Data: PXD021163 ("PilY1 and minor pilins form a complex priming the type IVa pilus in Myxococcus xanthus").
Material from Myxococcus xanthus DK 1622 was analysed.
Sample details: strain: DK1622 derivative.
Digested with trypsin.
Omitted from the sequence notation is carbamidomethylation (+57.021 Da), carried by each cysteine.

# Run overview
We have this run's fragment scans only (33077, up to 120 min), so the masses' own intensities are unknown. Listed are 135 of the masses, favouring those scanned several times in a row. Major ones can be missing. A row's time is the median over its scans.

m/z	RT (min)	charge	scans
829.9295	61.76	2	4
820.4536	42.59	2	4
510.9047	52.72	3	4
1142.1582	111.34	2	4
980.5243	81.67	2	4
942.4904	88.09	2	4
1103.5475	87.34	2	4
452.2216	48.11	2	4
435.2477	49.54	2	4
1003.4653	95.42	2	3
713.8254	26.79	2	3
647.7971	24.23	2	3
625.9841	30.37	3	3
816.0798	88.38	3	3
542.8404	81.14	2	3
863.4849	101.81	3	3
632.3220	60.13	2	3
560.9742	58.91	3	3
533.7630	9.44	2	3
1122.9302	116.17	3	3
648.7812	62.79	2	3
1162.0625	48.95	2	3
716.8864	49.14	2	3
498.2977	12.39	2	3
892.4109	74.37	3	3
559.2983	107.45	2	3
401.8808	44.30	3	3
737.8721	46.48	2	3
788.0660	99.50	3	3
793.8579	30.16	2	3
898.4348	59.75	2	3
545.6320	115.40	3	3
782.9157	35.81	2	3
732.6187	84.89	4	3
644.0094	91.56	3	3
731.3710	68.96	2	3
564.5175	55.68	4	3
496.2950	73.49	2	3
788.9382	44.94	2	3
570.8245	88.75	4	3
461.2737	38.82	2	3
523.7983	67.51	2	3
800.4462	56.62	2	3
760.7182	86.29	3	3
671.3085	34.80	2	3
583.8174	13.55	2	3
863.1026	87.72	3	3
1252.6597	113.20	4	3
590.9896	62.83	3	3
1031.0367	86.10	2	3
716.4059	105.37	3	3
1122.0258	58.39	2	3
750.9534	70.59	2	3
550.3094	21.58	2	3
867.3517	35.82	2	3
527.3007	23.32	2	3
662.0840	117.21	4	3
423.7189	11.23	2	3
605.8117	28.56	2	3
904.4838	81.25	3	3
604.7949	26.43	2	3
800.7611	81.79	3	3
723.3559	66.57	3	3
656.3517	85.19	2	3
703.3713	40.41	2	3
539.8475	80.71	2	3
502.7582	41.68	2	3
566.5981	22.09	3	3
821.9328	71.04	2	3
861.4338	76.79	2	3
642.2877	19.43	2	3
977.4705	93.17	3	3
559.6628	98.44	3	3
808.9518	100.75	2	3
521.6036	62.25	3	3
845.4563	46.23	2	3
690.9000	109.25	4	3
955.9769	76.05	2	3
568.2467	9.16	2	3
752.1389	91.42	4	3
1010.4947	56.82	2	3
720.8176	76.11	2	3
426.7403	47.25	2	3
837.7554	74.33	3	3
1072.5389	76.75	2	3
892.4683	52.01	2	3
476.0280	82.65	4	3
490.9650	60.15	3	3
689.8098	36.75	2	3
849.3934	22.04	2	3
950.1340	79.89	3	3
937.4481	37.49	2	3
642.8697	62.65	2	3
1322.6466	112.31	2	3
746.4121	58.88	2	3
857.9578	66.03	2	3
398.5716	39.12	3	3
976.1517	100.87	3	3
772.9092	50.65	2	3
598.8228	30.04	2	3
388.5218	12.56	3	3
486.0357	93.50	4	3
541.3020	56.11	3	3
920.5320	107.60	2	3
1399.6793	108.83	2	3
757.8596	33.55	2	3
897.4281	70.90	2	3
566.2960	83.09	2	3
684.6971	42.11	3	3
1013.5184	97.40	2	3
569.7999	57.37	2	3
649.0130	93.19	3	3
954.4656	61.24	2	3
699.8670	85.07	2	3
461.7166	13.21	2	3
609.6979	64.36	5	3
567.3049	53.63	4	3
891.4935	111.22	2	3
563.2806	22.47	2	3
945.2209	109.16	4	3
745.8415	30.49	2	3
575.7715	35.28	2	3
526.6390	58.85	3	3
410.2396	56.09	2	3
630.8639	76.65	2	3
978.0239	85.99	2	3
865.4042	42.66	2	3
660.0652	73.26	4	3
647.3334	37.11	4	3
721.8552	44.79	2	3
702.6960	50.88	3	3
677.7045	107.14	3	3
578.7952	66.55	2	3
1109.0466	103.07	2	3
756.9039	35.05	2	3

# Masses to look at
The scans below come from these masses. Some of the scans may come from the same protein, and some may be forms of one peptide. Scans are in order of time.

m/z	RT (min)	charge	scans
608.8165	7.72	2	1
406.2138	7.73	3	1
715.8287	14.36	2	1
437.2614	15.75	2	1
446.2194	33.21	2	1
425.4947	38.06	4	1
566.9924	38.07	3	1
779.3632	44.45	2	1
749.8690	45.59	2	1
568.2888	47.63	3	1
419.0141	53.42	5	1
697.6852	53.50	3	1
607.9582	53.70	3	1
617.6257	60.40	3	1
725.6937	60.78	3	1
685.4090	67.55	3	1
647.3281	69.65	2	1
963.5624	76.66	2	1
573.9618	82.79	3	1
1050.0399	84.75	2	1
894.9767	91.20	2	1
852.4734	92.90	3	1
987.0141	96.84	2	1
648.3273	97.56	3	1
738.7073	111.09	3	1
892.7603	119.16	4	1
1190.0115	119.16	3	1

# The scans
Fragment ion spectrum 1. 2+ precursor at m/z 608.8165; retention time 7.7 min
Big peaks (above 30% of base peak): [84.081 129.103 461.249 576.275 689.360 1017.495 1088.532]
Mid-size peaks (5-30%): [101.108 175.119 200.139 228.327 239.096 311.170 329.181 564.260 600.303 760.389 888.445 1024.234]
Peak assignments: 175.12 [y(1) +R] | 461.25 [y(5)] | 576.28 [y(6) +D] | 689.36 [y(7) +I] | 760.39 [y(8) +A] | 888.45 [y(9) +Q] | 1017.50 [y(10) +E] | 1088.53 [y(11) +A] | 200.14 [b(2) +KA] | 329.18 [b(3) +E] | 311.17 [b(3)-H2O] | 101.11 [a(1)] | 600.30 [precursor-NH3^2] | 84.08 [imm(K-NH3)]
Call: KAEQAIDSGAAR
Certainty: very strong
Protein: Anthranilate phosphoribosyltransferase (trpD, Q1CZH6)

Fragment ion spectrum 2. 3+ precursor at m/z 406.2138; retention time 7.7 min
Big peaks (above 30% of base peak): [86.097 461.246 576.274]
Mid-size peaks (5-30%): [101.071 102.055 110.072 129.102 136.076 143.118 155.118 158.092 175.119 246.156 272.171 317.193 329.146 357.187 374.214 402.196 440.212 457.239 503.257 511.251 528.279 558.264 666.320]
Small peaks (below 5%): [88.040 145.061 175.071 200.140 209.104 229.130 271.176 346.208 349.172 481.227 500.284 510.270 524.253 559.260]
Same neutral mass as scan 1, in a different charge state and at about the same time. Shared peaks include that scan's b(2), y(1), y(5) and y(6).
Peak assignments: 175.12 [y(1) +R] | 246.16 [y(2) +A] | 317.19 [y(3) +A] | 374.21 [y(4) +G] | 461.25 [y(5) +S] | 576.27 [y(6) +D] | 200.14 [b(2) +KA] | 457.24 [b(4) +EQ] | 528.28 [b(5) +A] | 158.09 [y(1)-NH3] | 229.13 [y(2)-NH3] | 357.19 [y(4)-NH3] | 558.26 [y(6)-H2O] | 440.21 [b(4)-NH3] | 510.27 [b(5)-H2O] | 511.25 [b(5)-NH3] | 500.28 [a(5)] | 145.06 [internal-SG] | 329.15 [internal-AEQ] | 86.10 [imm(L/I)] | 88.04 [imm(D)] | 101.07 [imm(Q)] | 102.06 [imm(E)]
Call: KAEQAIDSGAAR
Certainty: very strong
Protein: Anthranilate phosphoribosyltransferase (trpD, Q1CZH6)

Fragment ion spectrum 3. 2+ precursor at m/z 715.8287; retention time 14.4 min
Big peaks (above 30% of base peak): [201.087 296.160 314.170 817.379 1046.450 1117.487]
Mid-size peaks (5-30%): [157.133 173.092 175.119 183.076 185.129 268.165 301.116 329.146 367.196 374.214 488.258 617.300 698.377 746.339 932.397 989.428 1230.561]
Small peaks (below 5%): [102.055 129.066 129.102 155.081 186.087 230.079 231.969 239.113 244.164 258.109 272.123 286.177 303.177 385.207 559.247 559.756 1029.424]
Peak assignments: 175.12 [y(1) +R] | 303.18 [y(2) +Q] | 374.21 [y(3) +A] | 488.26 [y(4) +N] | 617.30 [y(5) +E] | 746.34 [y(6) +E] | 817.38 [y(7) +A] | 989.43 [y(9) +GD] | 1046.45 [y(10) +G] | 1117.49 [y(11) +A] | 559.25 [y(11)^2] | 1230.56 [y(12) +I] | 201.09 [b(2) +EA] | 314.17 [b(3) +I] | 385.21 [b(4) +A] | 1029.42 [y(10)-NH3] | 183.08 [b(2)-H2O] | 296.16 [b(3)-H2O] | 367.20 [b(4)-H2O] | 102.06 [a(1)] | 173.09 [a(2)] | 286.18 [a(3)] | 129.07 [internal-AG] | 157.13 [internal-AI-CO] | 185.13 [internal-AI] | 186.09 [internal-NA] | 230.08 [internal-GGD] | 301.12 [internal-AGGD]
Call: EAIAGGDAEENAQR
Certainty: very strong
Protein: Anthranilate phosphoribosyltransferase (trpD, Q1CZH6)

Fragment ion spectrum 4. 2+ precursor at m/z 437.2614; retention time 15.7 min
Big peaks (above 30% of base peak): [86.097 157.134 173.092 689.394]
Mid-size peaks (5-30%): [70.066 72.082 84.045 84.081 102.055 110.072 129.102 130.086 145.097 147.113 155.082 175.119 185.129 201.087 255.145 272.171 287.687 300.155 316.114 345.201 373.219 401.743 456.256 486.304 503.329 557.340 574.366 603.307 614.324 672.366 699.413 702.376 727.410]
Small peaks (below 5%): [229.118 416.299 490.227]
Peak assignments: 175.12 [y(1) +R] | 416.30 [y(3) +LK] | 503.33 [y(4) +S] | 574.37 [y(5) +A] | 287.69 [y(5)^2] | 689.39 [y(6) +D] | 345.20 [y(6)^2] | 401.74 [y(7)^2 +L] | 185.13 [b(2) +AL] | 300.16 [b(3) +D] | 486.30 [y(4)-NH3] | 557.34 [y(5)-NH3] | 672.37 [y(6)-NH3] | 157.13 [a(2)] | 229.12 [internal-LD] | 84.08 [imm(K-NH3)] | 86.10 [imm(L/I)]
Call: ALDASLKR
Certainty: very strong
Protein: Oxidoreductase aldo/keto reductase family (MXAN_0678, Q1DEH7)

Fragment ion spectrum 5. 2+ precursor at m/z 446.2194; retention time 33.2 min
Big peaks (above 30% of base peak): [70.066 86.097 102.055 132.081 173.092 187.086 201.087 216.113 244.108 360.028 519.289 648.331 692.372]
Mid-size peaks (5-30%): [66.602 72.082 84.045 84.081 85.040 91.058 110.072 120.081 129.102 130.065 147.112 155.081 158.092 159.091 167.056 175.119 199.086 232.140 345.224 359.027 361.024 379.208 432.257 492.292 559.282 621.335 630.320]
Peak assignments: 175.12 [y(1) +R] | 232.14 [y(2) +G] | 345.22 [y(3) +L] | 432.26 [y(4) +S] | 519.29 [y(5) +S] | 648.33 [y(6) +E] | 244.11 [b(2) +GW] | 158.09 [y(1)-NH3] | 630.32 [y(6)-H2O] | 216.11 [a(2)] | 84.05 [imm(E-H2O)] | 86.10 [imm(L/I)] | 102.06 [imm(E)] | 159.09 [imm(W)]
Call: GWESSLGR
Certainty: very strong
Protein: Uncharacterized protein (MXAN_7516, Q1CXJ3)

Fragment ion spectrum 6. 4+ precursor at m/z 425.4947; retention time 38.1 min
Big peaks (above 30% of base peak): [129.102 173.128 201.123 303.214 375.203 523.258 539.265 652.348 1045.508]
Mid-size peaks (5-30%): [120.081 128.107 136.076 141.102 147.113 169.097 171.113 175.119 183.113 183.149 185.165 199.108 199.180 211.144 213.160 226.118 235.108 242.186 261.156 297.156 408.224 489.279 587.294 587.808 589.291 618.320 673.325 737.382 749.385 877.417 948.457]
Peak assignments: 175.12 [y(1) +R] | 303.21 [y(2) +K] | 489.28 [y(4) +AD] | 618.32 [y(5) +E] | 877.42 [y(8) +GAM] | 948.46 [y(9) +A] | 1045.51 [y(10) +P] | 523.26 [y(10)^2] | 201.12 [b(2) +VT] | 183.11 [b(2)-H2O] | 173.13 [a(2)] | 141.10 [internal-PA-CO] | 169.10 [internal-PA] | 185.17 [internal-VI-CO] | 213.16 [internal-VI] | 226.12 [internal-PAG] | 242.19 [internal-LK] | 297.16 [internal-PAGA]
Call: VTVILKPAGAMEADKR
Certainty: very strong
Protein: Uncharacterized protein (MXAN_7516, Q1CXJ3)

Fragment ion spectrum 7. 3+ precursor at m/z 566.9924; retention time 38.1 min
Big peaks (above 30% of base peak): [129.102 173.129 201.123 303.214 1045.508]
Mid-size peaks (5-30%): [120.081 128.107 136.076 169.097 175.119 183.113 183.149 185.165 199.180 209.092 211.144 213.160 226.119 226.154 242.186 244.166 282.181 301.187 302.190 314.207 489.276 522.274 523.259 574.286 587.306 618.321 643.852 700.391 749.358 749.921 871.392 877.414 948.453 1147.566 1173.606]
Same neutral mass as scan 6, in a different charge state and at about the same time. Recurring here: scan 6's y(1), y(2), y(4), y(5), y(8), y(9), y(10) and y(10)^2.
Peak assignments: 175.12 [y(1) +R] | 303.21 [y(2) +K] | 489.28 [y(4) +AD] | 618.32 [y(5) +E] | 749.36 [y(6) +M] | 877.41 [y(8) +GA] | 948.45 [y(9) +A] | 1045.51 [y(10) +P] | 523.26 [y(10)^2] | 1173.61 [y(11) +K] | 587.31 [y(11)^2] | 643.85 [y(12)^2 +L] | 700.39 [y(13)^2 +I] | 749.92 [y(14)^2 +V] | 201.12 [b(2) +VT] | 183.11 [b(2)-H2O] | 282.18 [b(3)-H2O] | 173.13 [a(2)] | 169.10 [internal-PA] | 185.17 [internal-VI-CO] | 213.16 [internal-VI] | 226.12 [internal-PAG] | 226.15 [internal-KP] | 242.19 [internal-LK] | 314.21 [internal-TVI]
Call: VTVILKPAGAMEADKR
Certainty: very strong
Protein: Uncharacterized protein (MXAN_7516, Q1CXJ3)

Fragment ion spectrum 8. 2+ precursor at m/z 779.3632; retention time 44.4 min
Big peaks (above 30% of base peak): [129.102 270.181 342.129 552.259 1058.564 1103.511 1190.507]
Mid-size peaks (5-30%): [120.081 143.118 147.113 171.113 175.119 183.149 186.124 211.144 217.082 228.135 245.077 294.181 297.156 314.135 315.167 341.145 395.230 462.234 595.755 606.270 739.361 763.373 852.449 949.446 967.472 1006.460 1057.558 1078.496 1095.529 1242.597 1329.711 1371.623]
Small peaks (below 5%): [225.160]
Peak assignments: 175.12 [y(1) +R] | 763.37 [y(6)] | 1006.46 [y(9) +GGE] | 1103.51 [y(10) +P] | 245.08 [b(2) +DE] | 342.13 [b(3) +P] | 217.08 [a(2)] | 314.14 [a(3)] | 183.15 [internal-PL-CO] | 211.14 [internal-PL] | 341.15 [internal-PGGE] | 120.08 [imm(F)]
Call: DEPLPGGEPQESFR
Certainty: very strong
Protein: DUF4340 domain-containing protein (MXAN_1550, Q1DC21)
Looks chimeric with: GKEFQDITNETFK, charge 2, m/z 778.88; its peaks: 147.11 [y(1)] | 186.12 [b(2)] | 294.18 [y(2)] | 315.17 [b(3)] | 395.23 [y(3)] | 462.23 [b(4)] | 739.36 [y(6)] | 852.45 [y(7)] | 967.47 [y(8)] | 1095.53 [y(9)] | 1242.60 [y(10)]

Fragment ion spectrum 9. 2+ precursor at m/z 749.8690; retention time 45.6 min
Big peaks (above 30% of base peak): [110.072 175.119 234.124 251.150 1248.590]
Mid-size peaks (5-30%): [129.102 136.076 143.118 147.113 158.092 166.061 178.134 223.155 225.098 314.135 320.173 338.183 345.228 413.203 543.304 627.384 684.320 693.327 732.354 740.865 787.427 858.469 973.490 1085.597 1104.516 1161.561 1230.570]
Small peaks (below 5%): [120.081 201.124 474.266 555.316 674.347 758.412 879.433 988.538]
Peak assignments: 175.12 [y(1) +R] | 345.23 [y(3) +AV] | 474.27 [y(4) +E] | 674.35 [y(6) +AE] | 787.43 [y(7) +L] | 858.47 [y(8) +A] | 973.49 [y(9) +D] | 1161.56 [y(11) +GM] | 1248.59 [y(12) +S] | 693.33 [y(13)^2 +H] | 251.15 [b(2) +LH] | 338.18 [b(3) +S] | 413.20 [b(8)^2] | 158.09 [y(1)-NH3] | 1230.57 [y(12)-H2O] | 684.32 [y(13)-H2O^2] | 320.17 [b(3)-H2O] | 223.16 [a(2)] | 740.87 [precursor-H2O^2] | 225.10 [internal-HS] | 110.07 [imm(H)]
Call: LHSGMDALAEEAVR
Certainty: very strong
Protein: DUF4340 domain-containing protein (MXAN_1550, Q1DC21)

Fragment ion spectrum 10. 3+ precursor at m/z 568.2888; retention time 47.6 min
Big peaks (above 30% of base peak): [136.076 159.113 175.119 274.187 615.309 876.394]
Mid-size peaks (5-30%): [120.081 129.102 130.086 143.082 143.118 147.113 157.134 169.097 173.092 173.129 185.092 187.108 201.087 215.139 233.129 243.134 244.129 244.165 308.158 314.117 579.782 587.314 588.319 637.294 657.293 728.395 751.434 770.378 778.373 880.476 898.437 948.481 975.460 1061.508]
Peak assignments: 175.12 [y(1) +R] | 274.19 [y(2) +V] | 615.31 [y(5) +PED] | 308.16 [y(5)^2] | 728.40 [y(6) +L] | 579.78 [y(10)^2] | 876.39 [b(8)] | 975.46 [b(9) +V]
Call: KSDTLSEDVLPEDVR
Certainty: strong
Protein: Holliday junction branch migration complex subunit RuvB (ruvB, Q1D2J8)
Looks chimeric with: EAMVDPYGALDTHER, charge 3, m/z 568.60; its peaks: 201.09 [b(2)] | 657.29 [y(5)] | 770.38 [y(6)] | 898.44 [y(8)] | 1061.51 [y(9)]

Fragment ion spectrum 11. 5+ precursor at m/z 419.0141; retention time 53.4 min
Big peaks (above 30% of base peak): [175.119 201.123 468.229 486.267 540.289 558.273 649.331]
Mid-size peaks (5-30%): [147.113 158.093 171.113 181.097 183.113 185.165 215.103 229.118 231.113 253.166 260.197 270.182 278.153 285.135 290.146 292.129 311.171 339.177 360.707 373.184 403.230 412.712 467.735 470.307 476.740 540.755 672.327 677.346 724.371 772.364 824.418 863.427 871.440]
Peak assignments: 175.12 [y(1) +R] | 290.15 [y(2) +D] | 403.23 [y(3) +I] | 540.29 [y(4) +H] | 677.35 [y(5) +H] | 339.18 [y(5)^2] | 824.42 [y(6) +F] | 412.71 [y(6)^2] | 476.74 [y(7)^2 +Q] | 558.27 [y(8)^2 +Y] | 672.33 [y(10)^2 +DL] | 486.27 [b(4)] | 649.33 [b(5) +Y] | 863.43 [b(7) +VD] | 158.09 [y(1)-NH3] | 467.74 [y(7)-H2O^2] | 468.23 [y(7)-NH3^2] | 253.17 [b(2)-NH3] | 201.12 [internal-DL-CO] | 215.10 [internal-VD] | 229.12 [internal-DL] | 285.14 [internal-FH] | 292.13 [internal-YQ] | 373.18 [internal-RTD]
Call: LRTDYVDLYQFHHIDR
Certainty: very strong
Protein: Oxidoreductase aldo/keto reductase family (MXAN_0678, Q1DEH7)

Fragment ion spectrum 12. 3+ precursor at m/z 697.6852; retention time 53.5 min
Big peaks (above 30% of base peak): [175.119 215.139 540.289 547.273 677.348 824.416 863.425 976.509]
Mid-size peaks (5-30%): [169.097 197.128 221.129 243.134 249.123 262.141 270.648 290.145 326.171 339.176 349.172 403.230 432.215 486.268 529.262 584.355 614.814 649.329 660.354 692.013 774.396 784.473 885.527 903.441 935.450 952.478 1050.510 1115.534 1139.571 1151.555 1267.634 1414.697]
The same neutral mass as scan 11, in a different charge state and at about the same time. Recurring here: scan 11's b(7), y(1), y(2), y(3), y(4), y(5), y(5)^2 and y(6).
Peak assignments: 175.12 [y(1) +R] | 290.15 [y(2) +D] | 403.23 [y(3) +I] | 540.29 [y(4) +H] | 270.65 [y(4)^2] | 677.35 [y(5) +H] | 339.18 [y(5)^2] | 824.42 [y(6) +F] | 952.48 [y(7) +Q] | 1115.53 [y(8) +Y] | 614.81 [y(9)^2 +L] | 486.27 [b(4)] | 649.33 [b(5) +Y] | 863.43 [b(7) +VD] | 432.22 [b(7)^2] | 976.51 [b(8) +L] | 1139.57 [b(9) +Y] | 1267.63 [b(10) +Q] | 1414.70 [b(11) +F] | 935.45 [y(7)-NH3] | 692.01 [precursor-NH3^3]
Call: LRTDYVDLYQFHHIDR
Certainty: very strong
Protein: Oxidoreductase aldo/keto reductase family (MXAN_0678, Q1DEH7)

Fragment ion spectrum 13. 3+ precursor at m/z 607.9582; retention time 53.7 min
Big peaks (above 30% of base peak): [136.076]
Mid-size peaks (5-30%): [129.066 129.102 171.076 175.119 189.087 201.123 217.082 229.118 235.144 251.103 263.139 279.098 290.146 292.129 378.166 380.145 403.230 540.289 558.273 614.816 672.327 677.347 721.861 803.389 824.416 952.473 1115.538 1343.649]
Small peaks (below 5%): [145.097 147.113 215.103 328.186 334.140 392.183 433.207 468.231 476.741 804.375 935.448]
Against scan 12, this peptide measures about 269.18 Da lighter. Shared peaks include that scan's y(2), y(3), y(4), y(5), y(6), y(7), y(8) and y(9)^2. Moved by the same mass: scan 12's b(4) to 217.08 (b(2) here), b(5) to 380.15 (b(3) here).
Peak assignments: 175.12 [y(1) +R] | 290.15 [y(2) +D] | 403.23 [y(3) +I] | 540.29 [y(4) +H] | 677.35 [y(5) +H] | 824.42 [y(6) +F] | 952.47 [y(7) +Q] | 476.74 [y(7)^2] | 1115.54 [y(8) +Y] | 558.27 [y(8)^2] | 614.82 [y(9)^2 +L] | 1343.65 [y(10) +D] | 672.33 [y(10)^2] | 721.86 [y(11)^2 +V] | 803.39 [y(12)^2 +Y] | 217.08 [b(2) +TD] | 380.15 [b(3) +Y] | 935.45 [y(7)-NH3] | 468.23 [y(7)-NH3^2] | 189.09 [a(2)] | 201.12 [internal-DL-CO] | 215.10 [internal-VD] | 229.12 [internal-DL] | 235.14 [internal-YV-CO] | 251.10 [internal-DY-CO] | 263.14 [internal-YV] | 279.10 [internal-DY] | 292.13 [internal-YQ] | 328.19 [internal-VDL] | 378.17 [internal-DYV] | 392.18 [internal-DLY] | 136.08 [imm(Y)]
Call: TDYVDLYQFHHIDR
Certainty: very strong
Protein: Oxidoreductase aldo/keto reductase family (MXAN_0678, Q1DEH7)

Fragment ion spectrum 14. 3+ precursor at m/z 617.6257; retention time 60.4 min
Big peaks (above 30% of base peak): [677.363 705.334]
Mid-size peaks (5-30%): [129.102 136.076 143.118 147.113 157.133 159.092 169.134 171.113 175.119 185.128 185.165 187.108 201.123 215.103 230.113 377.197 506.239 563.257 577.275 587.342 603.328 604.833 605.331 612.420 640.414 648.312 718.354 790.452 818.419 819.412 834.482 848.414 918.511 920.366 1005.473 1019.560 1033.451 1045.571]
Peak assignments: 175.12 [y(1) +R] | 377.20 [y(3) +AM] | 506.24 [y(4) +E] | 577.28 [y(5) +A] | 648.31 [y(6) +A] | 705.33 [y(7) +G] | 818.42 [y(8) +L] | 920.37 [b(8)] | 1033.45 [b(9) +I]
Call: MKGETEDEILGAAEAMR
Certainty: very strong
Protein: Anthranilate phosphoribosyltransferase (trpD, Q1CZH6)

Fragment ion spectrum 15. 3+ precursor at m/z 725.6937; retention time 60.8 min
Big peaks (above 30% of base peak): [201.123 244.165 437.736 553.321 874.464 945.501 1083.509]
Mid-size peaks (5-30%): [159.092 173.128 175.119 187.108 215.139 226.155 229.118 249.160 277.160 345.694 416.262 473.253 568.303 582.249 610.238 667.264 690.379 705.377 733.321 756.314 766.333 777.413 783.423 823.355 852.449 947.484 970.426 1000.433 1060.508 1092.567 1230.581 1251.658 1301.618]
Peak assignments: 175.12 [y(1) +R] | 416.26 [y(4) +GAL] | 553.32 [y(5) +H] | 277.16 [y(5)^2] | 690.38 [y(6) +H] | 345.69 [y(6)^2] | 777.41 [y(7) +S] | 874.46 [y(8) +P] | 437.74 [y(8)^2] | 945.50 [y(9) +A] | 473.25 [y(9)^2] | 1092.57 [y(10) +F] | 705.38 [y(13)^2 +GFL] | 783.42 [y(15)^2 +GV] | 229.12 [b(2) +DI] | 667.26 [b(6)] | 766.33 [b(7) +V] | 823.36 [b(8) +G] | 970.43 [b(9) +F] | 1083.51 [b(10) +L] | 1230.58 [b(11) +F] | 1301.62 [b(12) +A] | 201.12 [a(2)]
Call: DIDEHGVGFLFAPSHHGALR
Certainty: very strong
Protein: Anthranilate phosphoribosyltransferase (trpD, Q1CZH6)

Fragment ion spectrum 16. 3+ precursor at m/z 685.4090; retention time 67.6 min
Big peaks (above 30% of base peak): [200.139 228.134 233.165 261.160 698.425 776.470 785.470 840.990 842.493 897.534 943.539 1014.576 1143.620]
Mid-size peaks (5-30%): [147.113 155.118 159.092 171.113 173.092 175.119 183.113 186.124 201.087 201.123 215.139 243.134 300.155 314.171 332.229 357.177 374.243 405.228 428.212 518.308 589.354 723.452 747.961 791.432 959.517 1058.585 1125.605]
Peak assignments: 147.11 [y(1) +K] | 332.23 [y(3) +GK] | 698.43 [y(14)^2] | 747.96 [y(15)^2 +V] | 776.47 [y(16)^2 +G] | 840.99 [y(17)^2 +E] | 897.53 [y(18)^2 +L] | 261.16 [b(2) +FL] | 374.24 [b(3) +L] | 233.17 [a(2)] | 300.16 [internal-LEG]
Call: FLLEGVGTARPQVAALVGKK
Certainty: strong
Protein: Uncharacterized protein (MXAN_7516, Q1CXJ3)
Looks chimeric with: NIEATGPVAIVMR, charge 2, m/z 685.88; its peaks: 175.12 [y(1)] | 228.13 [b(2)] | 357.18 [b(3)] | 405.23 [y(3)] | 428.21 [b(4)] | 518.31 [y(4)] | 785.47 [y(7)] | 842.49 [y(8)] | 943.54 [y(9)] | 1014.58 [y(10)] | 1143.62 [y(11)]

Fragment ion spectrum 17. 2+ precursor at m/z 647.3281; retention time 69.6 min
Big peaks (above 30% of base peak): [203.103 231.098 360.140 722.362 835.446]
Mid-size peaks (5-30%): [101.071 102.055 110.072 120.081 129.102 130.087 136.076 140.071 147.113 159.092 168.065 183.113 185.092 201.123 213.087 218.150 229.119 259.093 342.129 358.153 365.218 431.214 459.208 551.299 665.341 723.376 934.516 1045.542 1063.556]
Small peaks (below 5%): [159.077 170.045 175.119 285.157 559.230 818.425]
Peak assignments: 147.11 [y(1) +K] | 218.15 [y(2) +A] | 365.22 [y(3) +F] | 551.30 [y(4) +W] | 665.34 [y(5) +N] | 722.36 [y(6) +G] | 835.45 [y(7) +I] | 934.52 [y(8) +V] | 1063.56 [y(9) +E] | 231.10 [b(2) +TE] | 360.14 [b(3) +E] | 459.21 [b(4) +V] | 129.10 [y(1)-H2O] | 130.09 [y(1)-NH3] | 201.12 [y(2)-NH3] | 818.43 [y(7)-NH3] | 1045.54 [y(9)-H2O] | 213.09 [b(2)-H2O] | 342.13 [b(3)-H2O] | 203.10 [a(2)] | 431.21 [a(4)] | 229.12 [internal-EV] | 259.09 [internal-EE] | 285.16 [internal-IGN] | 358.15 [internal-GNW] | 102.06 [imm(E)] | 120.08 [imm(F)] | 159.09 [imm(W)]
Call: TEEVIGNWFAK
Certainty: very strong
Protein: Oxidoreductase aldo/keto reductase family (MXAN_0678, Q1DEH7)

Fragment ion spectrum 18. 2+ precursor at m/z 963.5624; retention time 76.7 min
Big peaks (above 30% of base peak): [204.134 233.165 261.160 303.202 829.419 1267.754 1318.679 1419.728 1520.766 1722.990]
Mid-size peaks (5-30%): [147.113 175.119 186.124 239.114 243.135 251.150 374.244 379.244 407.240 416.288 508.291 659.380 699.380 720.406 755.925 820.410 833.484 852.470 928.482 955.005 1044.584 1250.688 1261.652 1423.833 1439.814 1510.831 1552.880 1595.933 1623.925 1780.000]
Compared with scan 16, the neutral mass is about 128.09 Da lighter. Shared peaks include scan 16's b(2), b(3) and y(1). Shifted by that mass, divided by the ion's charge: that scan's y(3) to 204.13 (y(2) here), y(18)^2 to 833.48 (y(17)^2 here).
Peak assignments: 147.11 [y(1) +K] | 204.13 [y(2) +G] | 303.20 [y(3) +V] | 416.29 [y(4) +L] | 1267.75 [y(13)] | 1423.83 [y(15) +GV] | 1552.88 [y(16) +E] | 833.48 [y(17)^2 +L] | 261.16 [b(2) +FL] | 374.24 [b(3) +L] | 659.38 [b(6) +EGV] | 1044.58 [b(10)] | 1439.81 [b(14)] | 720.41 [b(14)^2] | 1510.83 [b(15) +A] | 755.93 [b(15)^2] | 1623.93 [b(16) +L] | 1722.99 [b(17) +V] | 1780.00 [b(18) +G] | 186.12 [y(2)-H2O] | 233.17 [a(2)] | 1595.93 [a(16)] | 243.14 [internal-LE]
Call: FLLEGVGTARPQVAALVGK
Certainty: very strong
Protein: Uncharacterized protein (MXAN_7516, Q1CXJ3)
Looks chimeric with: GVLHTTGGYLVYAATTFR, charge 2, m/z 964.01; its peaks: 175.12 [y(1)] | 407.24 [b(4)] | 508.29 [b(5)] | 829.42 [y(7)] | 1261.65 [b(12)] | 1318.68 [y(12)] | 1419.73 [y(13)] | 1520.77 [y(14)]

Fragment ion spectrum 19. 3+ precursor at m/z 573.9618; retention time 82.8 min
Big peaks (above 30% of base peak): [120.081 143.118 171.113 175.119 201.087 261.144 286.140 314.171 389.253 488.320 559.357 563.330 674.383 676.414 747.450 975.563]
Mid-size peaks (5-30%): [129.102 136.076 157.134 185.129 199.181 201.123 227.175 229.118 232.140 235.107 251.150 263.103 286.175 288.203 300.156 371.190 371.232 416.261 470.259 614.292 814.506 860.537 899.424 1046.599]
Peak assignments: 175.12 [y(1) +R] | 288.20 [y(2) +I] | 389.25 [y(3) +T] | 488.32 [y(4) +V] | 559.36 [y(5) +A] | 674.38 [y(6) +D] | 251.15 [b(2) +LH] | 614.29 [b(5) +TFD] | 899.42 [b(8) +LGD] | 286.14 [internal-DLG] | 120.08 [imm(F)]
Call: LHTFDLGDFDAVTIR
Certainty: very strong
Protein: DUF4340 domain-containing protein (MXAN_1550, Q1DC21)

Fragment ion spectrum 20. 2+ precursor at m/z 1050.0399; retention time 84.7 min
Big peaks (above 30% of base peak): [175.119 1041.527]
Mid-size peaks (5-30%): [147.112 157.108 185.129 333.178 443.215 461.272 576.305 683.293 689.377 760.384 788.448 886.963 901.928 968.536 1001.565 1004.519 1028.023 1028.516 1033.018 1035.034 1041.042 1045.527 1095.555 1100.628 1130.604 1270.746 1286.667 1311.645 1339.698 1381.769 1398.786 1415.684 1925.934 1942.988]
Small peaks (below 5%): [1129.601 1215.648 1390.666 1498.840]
Peak assignments: 175.12 [y(1) +R] | 1095.56 [y(9)] | 1311.65 [y(11) +SE] | 1942.99 [y(17)] | 689.38 [b(6)] | 788.45 [b(7) +V] | 1004.52 [b(9) +SE] | 157.11 [y(1)-H2O] | 1925.93 [y(17)-NH3] | 1041.04 [precursor-H2O^2] | 1041.53 [precursor-NH3^2]
Call: RNFTGLVSEQSLYNLMAR
Certainty: strong
Protein: Oxidoreductase aldo/keto reductase family (MXAN_0678, Q1DEH7)

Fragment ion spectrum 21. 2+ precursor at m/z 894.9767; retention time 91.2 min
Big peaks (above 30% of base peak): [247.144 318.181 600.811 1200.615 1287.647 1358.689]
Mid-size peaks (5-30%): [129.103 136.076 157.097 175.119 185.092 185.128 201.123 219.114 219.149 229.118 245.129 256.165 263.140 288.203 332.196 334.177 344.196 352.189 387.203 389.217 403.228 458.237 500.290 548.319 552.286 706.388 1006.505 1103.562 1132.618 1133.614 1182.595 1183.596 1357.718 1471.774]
Peak assignments: 175.12 [y(1) +R] | 288.20 [y(2) +L] | 548.32 [y(4) +PY] | 706.39 [y(6) +GT] | 1006.51 [y(9) +GGW] | 1103.56 [y(10) +P] | 552.29 [y(10)^2] | 1200.62 [y(11) +P] | 600.81 [y(11)^2] | 1287.65 [y(12) +S] | 1358.69 [y(13) +A] | 1471.77 [y(14) +L] | 247.14 [b(2) +VF] | 318.18 [b(3) +A] | 1182.60 [y(11)-H2O] | 1183.60 [y(11)-NH3] | 219.15 [a(2)] | 157.10 [internal-SP-CO] | 185.09 [internal-SP] | 185.13 [internal-AL] | 219.11 [internal-FA] | 256.17 [internal-ALA] | 332.20 [internal-FAL] | 136.08 [imm(Y)]
Call: VFALASPPGGWGTPYLR
Certainty: very strong
Protein: DUF4340 domain-containing protein (MXAN_1550, Q1DC21)

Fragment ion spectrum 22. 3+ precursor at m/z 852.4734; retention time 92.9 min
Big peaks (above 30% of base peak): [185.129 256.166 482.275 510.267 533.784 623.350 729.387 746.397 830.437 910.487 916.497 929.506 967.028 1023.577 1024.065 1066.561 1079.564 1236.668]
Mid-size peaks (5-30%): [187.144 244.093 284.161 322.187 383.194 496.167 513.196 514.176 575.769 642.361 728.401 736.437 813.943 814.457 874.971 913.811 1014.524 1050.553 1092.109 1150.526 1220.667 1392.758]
Peak assignments: 642.36 [y(6)] | 729.39 [y(7) +S] | 830.44 [y(8) +T] | 929.51 [y(9) +V] | 1066.56 [y(10) +H] | 533.78 [y(10)^2] | 1236.67 [y(12) +GI] | 1392.76 [y(14) +GV] | 874.97 [y(17)^2 +NEL] | 910.49 [y(18)^2 +A] | 967.03 [y(19)^2 +I] | 1023.58 [y(20)^2 +I] | 1092.11 [y(21)^2 +H] | 510.27 [b(5)] | 623.35 [b(6) +I] | 736.44 [b(7) +I] | 1050.55 [b(10) +ANE] | 1220.67 [b(12) +LG] | 813.94 [b(16)^2] | 284.16 [b(3)-H2O] | 482.28 [a(5)] | 185.13 [internal-LA] | 244.09 [internal-NE] | 322.19 [internal-LAH]
Call: TSLAHIIANELGVGIHVTSGPALER
Certainty: very strong
Protein: Holliday junction branch migration complex subunit RuvB (ruvB, Q1D2J8)

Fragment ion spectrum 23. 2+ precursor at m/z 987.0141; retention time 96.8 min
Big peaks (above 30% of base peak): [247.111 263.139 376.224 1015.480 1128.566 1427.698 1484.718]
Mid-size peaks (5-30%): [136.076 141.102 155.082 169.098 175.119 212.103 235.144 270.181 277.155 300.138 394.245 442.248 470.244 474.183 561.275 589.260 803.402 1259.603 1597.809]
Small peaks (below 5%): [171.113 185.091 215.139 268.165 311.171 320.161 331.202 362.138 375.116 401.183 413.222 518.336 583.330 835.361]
Peak assignments: 175.12 [y(1) +R] | 561.28 [y(5)] | 803.40 [y(7) +LE] | 1015.48 [y(9) +PD] | 1128.57 [y(10) +L] | 1259.60 [y(11) +M] | 1427.70 [y(13) +PA] | 1484.72 [y(14) +G] | 263.14 [b(2) +VY] | 376.22 [b(3) +L] | 235.14 [a(2)] | 141.10 [internal-PA-CO] | 155.08 [internal-GP] | 169.10 [internal-PA] | 171.11 [internal-LG] | 268.17 [internal-LGP] | 277.16 [internal-YL] | 300.14 [internal-PAM] | 413.22 [internal-PAML] | 136.08 [imm(Y)]
Call: VYLLGPAMLPDLENANSR
Certainty: very strong
Protein: DUF4340 domain-containing protein (MXAN_1550, Q1DC21)

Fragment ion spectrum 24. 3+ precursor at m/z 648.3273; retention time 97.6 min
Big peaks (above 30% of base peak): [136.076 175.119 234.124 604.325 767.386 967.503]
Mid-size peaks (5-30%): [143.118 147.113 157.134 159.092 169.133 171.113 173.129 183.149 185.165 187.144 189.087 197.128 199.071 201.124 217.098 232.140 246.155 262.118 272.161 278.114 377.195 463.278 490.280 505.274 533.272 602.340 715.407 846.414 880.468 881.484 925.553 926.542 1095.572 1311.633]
Relative to scan 20, this peptide measures about 156.11 Da lighter. Shared peaks include that scan's y(1) and y(11). Moved by the same mass: scan 20's b(6) to 533.27 (b(5) here).
Peak assignments: 175.12 [y(1) +R] | 246.16 [y(2) +A] | 377.20 [y(3) +M] | 490.28 [y(4) +L] | 604.33 [y(5) +N] | 767.39 [y(6) +Y] | 880.47 [y(7) +L] | 967.50 [y(8) +S] | 1311.63 [y(11) +SEQ] | 262.12 [b(2) +NF] | 533.27 [b(5) +TGL] | 234.12 [a(2)] | 505.27 [a(5)] | 143.12 [internal-GL-CO] | 171.11 [internal-GL] | 173.13 [internal-SL-CO] | 201.12 [internal-SL] | 272.16 [internal-TGL] | 278.11 [internal-YN] | 136.08 [imm(Y)]
Call: NFTGLVSEQSLYNLMAR
Certainty: very strong
Protein: Oxidoreductase aldo/keto reductase family (MXAN_0678, Q1DEH7)

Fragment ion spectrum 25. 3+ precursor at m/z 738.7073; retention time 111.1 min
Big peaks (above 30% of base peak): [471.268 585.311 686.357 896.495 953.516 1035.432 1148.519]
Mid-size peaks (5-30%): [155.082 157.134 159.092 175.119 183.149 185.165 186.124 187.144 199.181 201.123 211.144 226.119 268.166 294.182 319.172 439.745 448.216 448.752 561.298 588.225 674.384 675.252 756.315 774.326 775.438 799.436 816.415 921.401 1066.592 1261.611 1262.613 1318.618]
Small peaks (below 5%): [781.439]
Peak assignments: 175.12 [y(1) +R] | 471.27 [y(5)] | 585.31 [y(6) +N] | 686.36 [y(7) +T] | 799.44 [y(8) +L] | 896.50 [y(9) +P] | 448.75 [y(9)^2] | 953.52 [y(10) +G] | 1066.59 [y(11) +L] | 588.23 [b(5)] | 675.25 [b(6) +S] | 774.33 [b(7) +V] | 921.40 [b(8) +F] | 1035.43 [b(9) +N] | 1148.52 [b(10) +L] | 1261.61 [b(11) +L] | 1318.62 [b(12) +G] | 781.44 [y(8)-H2O] | 439.75 [y(9)-H2O^2] | 756.32 [b(7)-H2O] | 155.08 [internal-GP] | 183.15 [internal-PL-CO] | 211.14 [internal-PL] | 226.12 [internal-PAG] | 268.17 [internal-LGP] | 1262.61 [b(11) iso1]
Call: DMGFHSVFNLLGPLTNPAGAR
Certainty: very strong
Protein: Anthranilate phosphoribosyltransferase (trpD, Q1CZH6)
Looks chimeric with: GLFGVRPGHTPFLSLMEPGALTLIESGR, charge 4, m/z 738.90; its peaks: 319.17 [y(3)] | 448.22 [y(4)] | 561.30 [y(5)] | 674.38 [y(6)]

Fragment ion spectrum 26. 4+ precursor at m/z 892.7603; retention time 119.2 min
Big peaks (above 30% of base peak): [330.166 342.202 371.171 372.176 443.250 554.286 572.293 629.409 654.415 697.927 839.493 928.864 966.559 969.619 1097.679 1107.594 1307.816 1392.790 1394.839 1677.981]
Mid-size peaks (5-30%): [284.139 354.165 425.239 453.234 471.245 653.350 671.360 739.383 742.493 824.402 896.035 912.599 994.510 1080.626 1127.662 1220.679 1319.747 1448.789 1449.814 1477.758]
Peak assignments: 629.41 [y(6)] | 742.49 [y(7) +L] | 912.60 [y(9) +GL] | 969.62 [y(10) +G] | 1097.68 [y(11) +Q] | 1307.82 [y(13) +PL] | 654.42 [y(13)^2] | 1394.84 [y(14) +S] | 697.93 [y(14)^2] | 1677.98 [y(16) +PW] | 839.49 [y(16)^2] | 896.04 [y(17)^2 +L] | 1127.66 [y(22)^2] | 1392.79 [y(27)^2] | 928.86 [y(27)^3] | 966.56 [y(28)^3 +L] | 330.17 [b(3) +TVE] | 443.25 [b(4) +L] | 572.29 [b(5) +E] | 671.36 [b(6) +V] | 425.24 [b(4)-H2O] | 554.29 [b(5)-H2O] | 653.35 [b(6)-H2O] | 284.14 [internal-PW] | 342.20 [internal-VEL] | 354.17 [internal-ELE-H2O] | 371.17 [internal-PWS] | 372.18 [internal-ELE] | 471.25 [internal-VELE]
Call: TVELEVLPSAQFHGVGILPWSPLQGGLLGGVLRK
Certainty: weak
Alternative assignments: TVELEVIPSAQFHGVGILPWSPLQGGLLGGVLRK - weak
The I/L forms fit the peaks equally well.
Protein: Oxidoreductase aldo/keto reductase family (MXAN_0678, Q1DEH7)

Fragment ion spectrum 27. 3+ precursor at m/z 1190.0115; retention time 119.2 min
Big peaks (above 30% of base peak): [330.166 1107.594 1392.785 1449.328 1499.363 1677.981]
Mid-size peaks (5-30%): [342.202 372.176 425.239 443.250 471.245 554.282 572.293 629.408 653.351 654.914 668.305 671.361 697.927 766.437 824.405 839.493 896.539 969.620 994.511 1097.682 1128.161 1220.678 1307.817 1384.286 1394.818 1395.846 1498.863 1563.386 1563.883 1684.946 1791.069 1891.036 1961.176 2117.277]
Peak assignments: 629.41 [y(6)] | 969.62 [y(10)] | 1097.68 [y(11) +Q] | 1307.82 [y(13) +PL] | 697.93 [y(14)^2 +S] | 1677.98 [y(16) +PW] | 839.49 [y(16)^2] | 1791.07 [y(17) +L] | 1961.18 [y(19) +GI] | 2117.28 [y(21) +GV] | 1392.79 [y(27)^2] | 1449.33 [y(28)^2 +L] | 1498.86 [y(29)^2 +V] | 1563.39 [y(30)^2 +E] | 330.17 [b(3) +TVE] | 443.25 [b(4) +L] | 572.29 [b(5) +E] | 671.36 [b(6) +V] | 1891.04 [b(18)] | 1384.29 [y(27)-NH3^2] | 425.24 [b(4)-H2O] | 554.28 [b(5)-H2O] | 653.35 [b(6)-H2O] | 766.44 [b(7)-H2O] | 342.20 [internal-VEL] | 372.18 [internal-ELE] | 471.25 [internal-VELE] | 1499.36 [y(29)^2 iso1] | 1563.88 [y(30)^2 iso1]
Call: TVELEVLPSAQFHGVGILPWSPLQGGLLGGVLRK
Certainty: weak
Alternative assignments: TVELEVIPSAQFHGVGILPWSPLQGGLLGGVLRK - weak
The I/L forms fit the peaks equally well.
Protein: Oxidoreductase aldo/keto reductase family (MXAN_0678, Q1DEH7)

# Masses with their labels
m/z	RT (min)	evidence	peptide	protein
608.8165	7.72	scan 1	KAEQAIDSGAAR	trpD
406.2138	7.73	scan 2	KAEQAIDSGAAR	trpD
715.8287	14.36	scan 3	EAIAGGDAEENAQR	trpD
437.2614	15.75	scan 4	ALDASLKR	Oxidoreductase aldo/keto reductase family (Q1DEH7)
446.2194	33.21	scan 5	GWESSLGR	Uncharacterized protein (Q1CXJ3)
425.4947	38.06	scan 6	VTVILKPAGAMEADKR	Uncharacterized protein (Q1CXJ3)
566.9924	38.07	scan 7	VTVILKPAGAMEADKR	Uncharacterized protein (Q1CXJ3)
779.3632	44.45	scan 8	DEPLPGGEPQESFR	DUF4340 domain-containing protein (Q1DC21)
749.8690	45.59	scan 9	LHSGMDALAEEAVR	DUF4340 domain-containing protein (Q1DC21)
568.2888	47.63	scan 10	KSDTLSEDVLPEDVR	ruvB
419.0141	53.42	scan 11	LRTDYVDLYQFHHIDR	Oxidoreductase aldo/keto reductase family (Q1DEH7)
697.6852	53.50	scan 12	LRTDYVDLYQFHHIDR	Oxidoreductase aldo/keto reductase family (Q1DEH7)
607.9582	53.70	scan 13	TDYVDLYQFHHIDR	Oxidoreductase aldo/keto reductase family (Q1DEH7)
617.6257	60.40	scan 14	MKGETEDEILGAAEAMR	trpD
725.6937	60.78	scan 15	DIDEHGVGFLFAPSHHGALR	trpD
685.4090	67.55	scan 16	FLLEGVGTARPQVAALVGKK	Uncharacterized protein (Q1CXJ3)
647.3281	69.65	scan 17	TEEVIGNWFAK	Oxidoreductase aldo/keto reductase family (Q1DEH7)
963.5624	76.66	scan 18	FLLEGVGTARPQVAALVGK	Uncharacterized protein (Q1CXJ3)
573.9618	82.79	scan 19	LHTFDLGDFDAVTIR	DUF4340 domain-containing protein (Q1DC21)
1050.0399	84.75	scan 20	RNFTGLVSEQSLYNLMAR	Oxidoreductase aldo/keto reductase family (Q1DEH7)
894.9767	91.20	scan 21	VFALASPPGGWGTPYLR	DUF4340 domain-containing protein (Q1DC21)
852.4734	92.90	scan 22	TSLAHIIANELGVGIHVTSGPALER	ruvB
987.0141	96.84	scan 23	VYLLGPAMLPDLENANSR	DUF4340 domain-containing protein (Q1DC21)
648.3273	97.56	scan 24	NFTGLVSEQSLYNLMAR	Oxidoreductase aldo/keto reductase family (Q1DEH7)
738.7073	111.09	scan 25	DMGFHSVFNLLGPLTNPAGAR	trpD
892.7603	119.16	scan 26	TVELEVLPSAQFHGVGILPWSPLQGGLLGGVLRK (I or L uncertain)	Oxidoreductase aldo/keto reductase family (Q1DEH7)
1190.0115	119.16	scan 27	TVELEVLPSAQFHGVGILPWSPLQGGLLGGVLRK (I or L uncertain)	Oxidoreductase aldo/keto reductase family (Q1DEH7)

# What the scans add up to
- Scans 1, 2, 3, 14, 15 and 25: 5 peptides of Anthranilate phosphoribosyltransferase (trpD, Q1CZH6). These scans cover residues 47-63, 142-161, 169-189, 263-276 and 315-326 of its 338 residues.
- Scans 4, 11, 12, 13, 17, 20, 24, 26 and 27: 7 peptides of Oxidoreductase aldo/keto reductase family (MXAN_0678, Q1DEH7). These scans cover residues 62-72, 107-130 and 173-224 of its 323 residues.
- Scans 5, 6, 7, 16 and 18: 4 peptides of Uncharacterized protein (MXAN_7516, Q1CXJ3). These scans cover residues 43-62 and 79-102 of its 252 residues.
- Scans 8, 9, 19, 21 and 23: 5 peptides of DUF4340 domain-containing protein (MXAN_1550, Q1DC21). These scans cover residues 187-203, 210-227, 233-247, 299-312 and 347-360 of its 371 residues.
- Scans 10 and 22: 2 peptides of Holliday junction branch migration complex subunit RuvB (ruvB, Q1D2J8). These scans cover residues 6-20 and 71-95 of its 343 residues.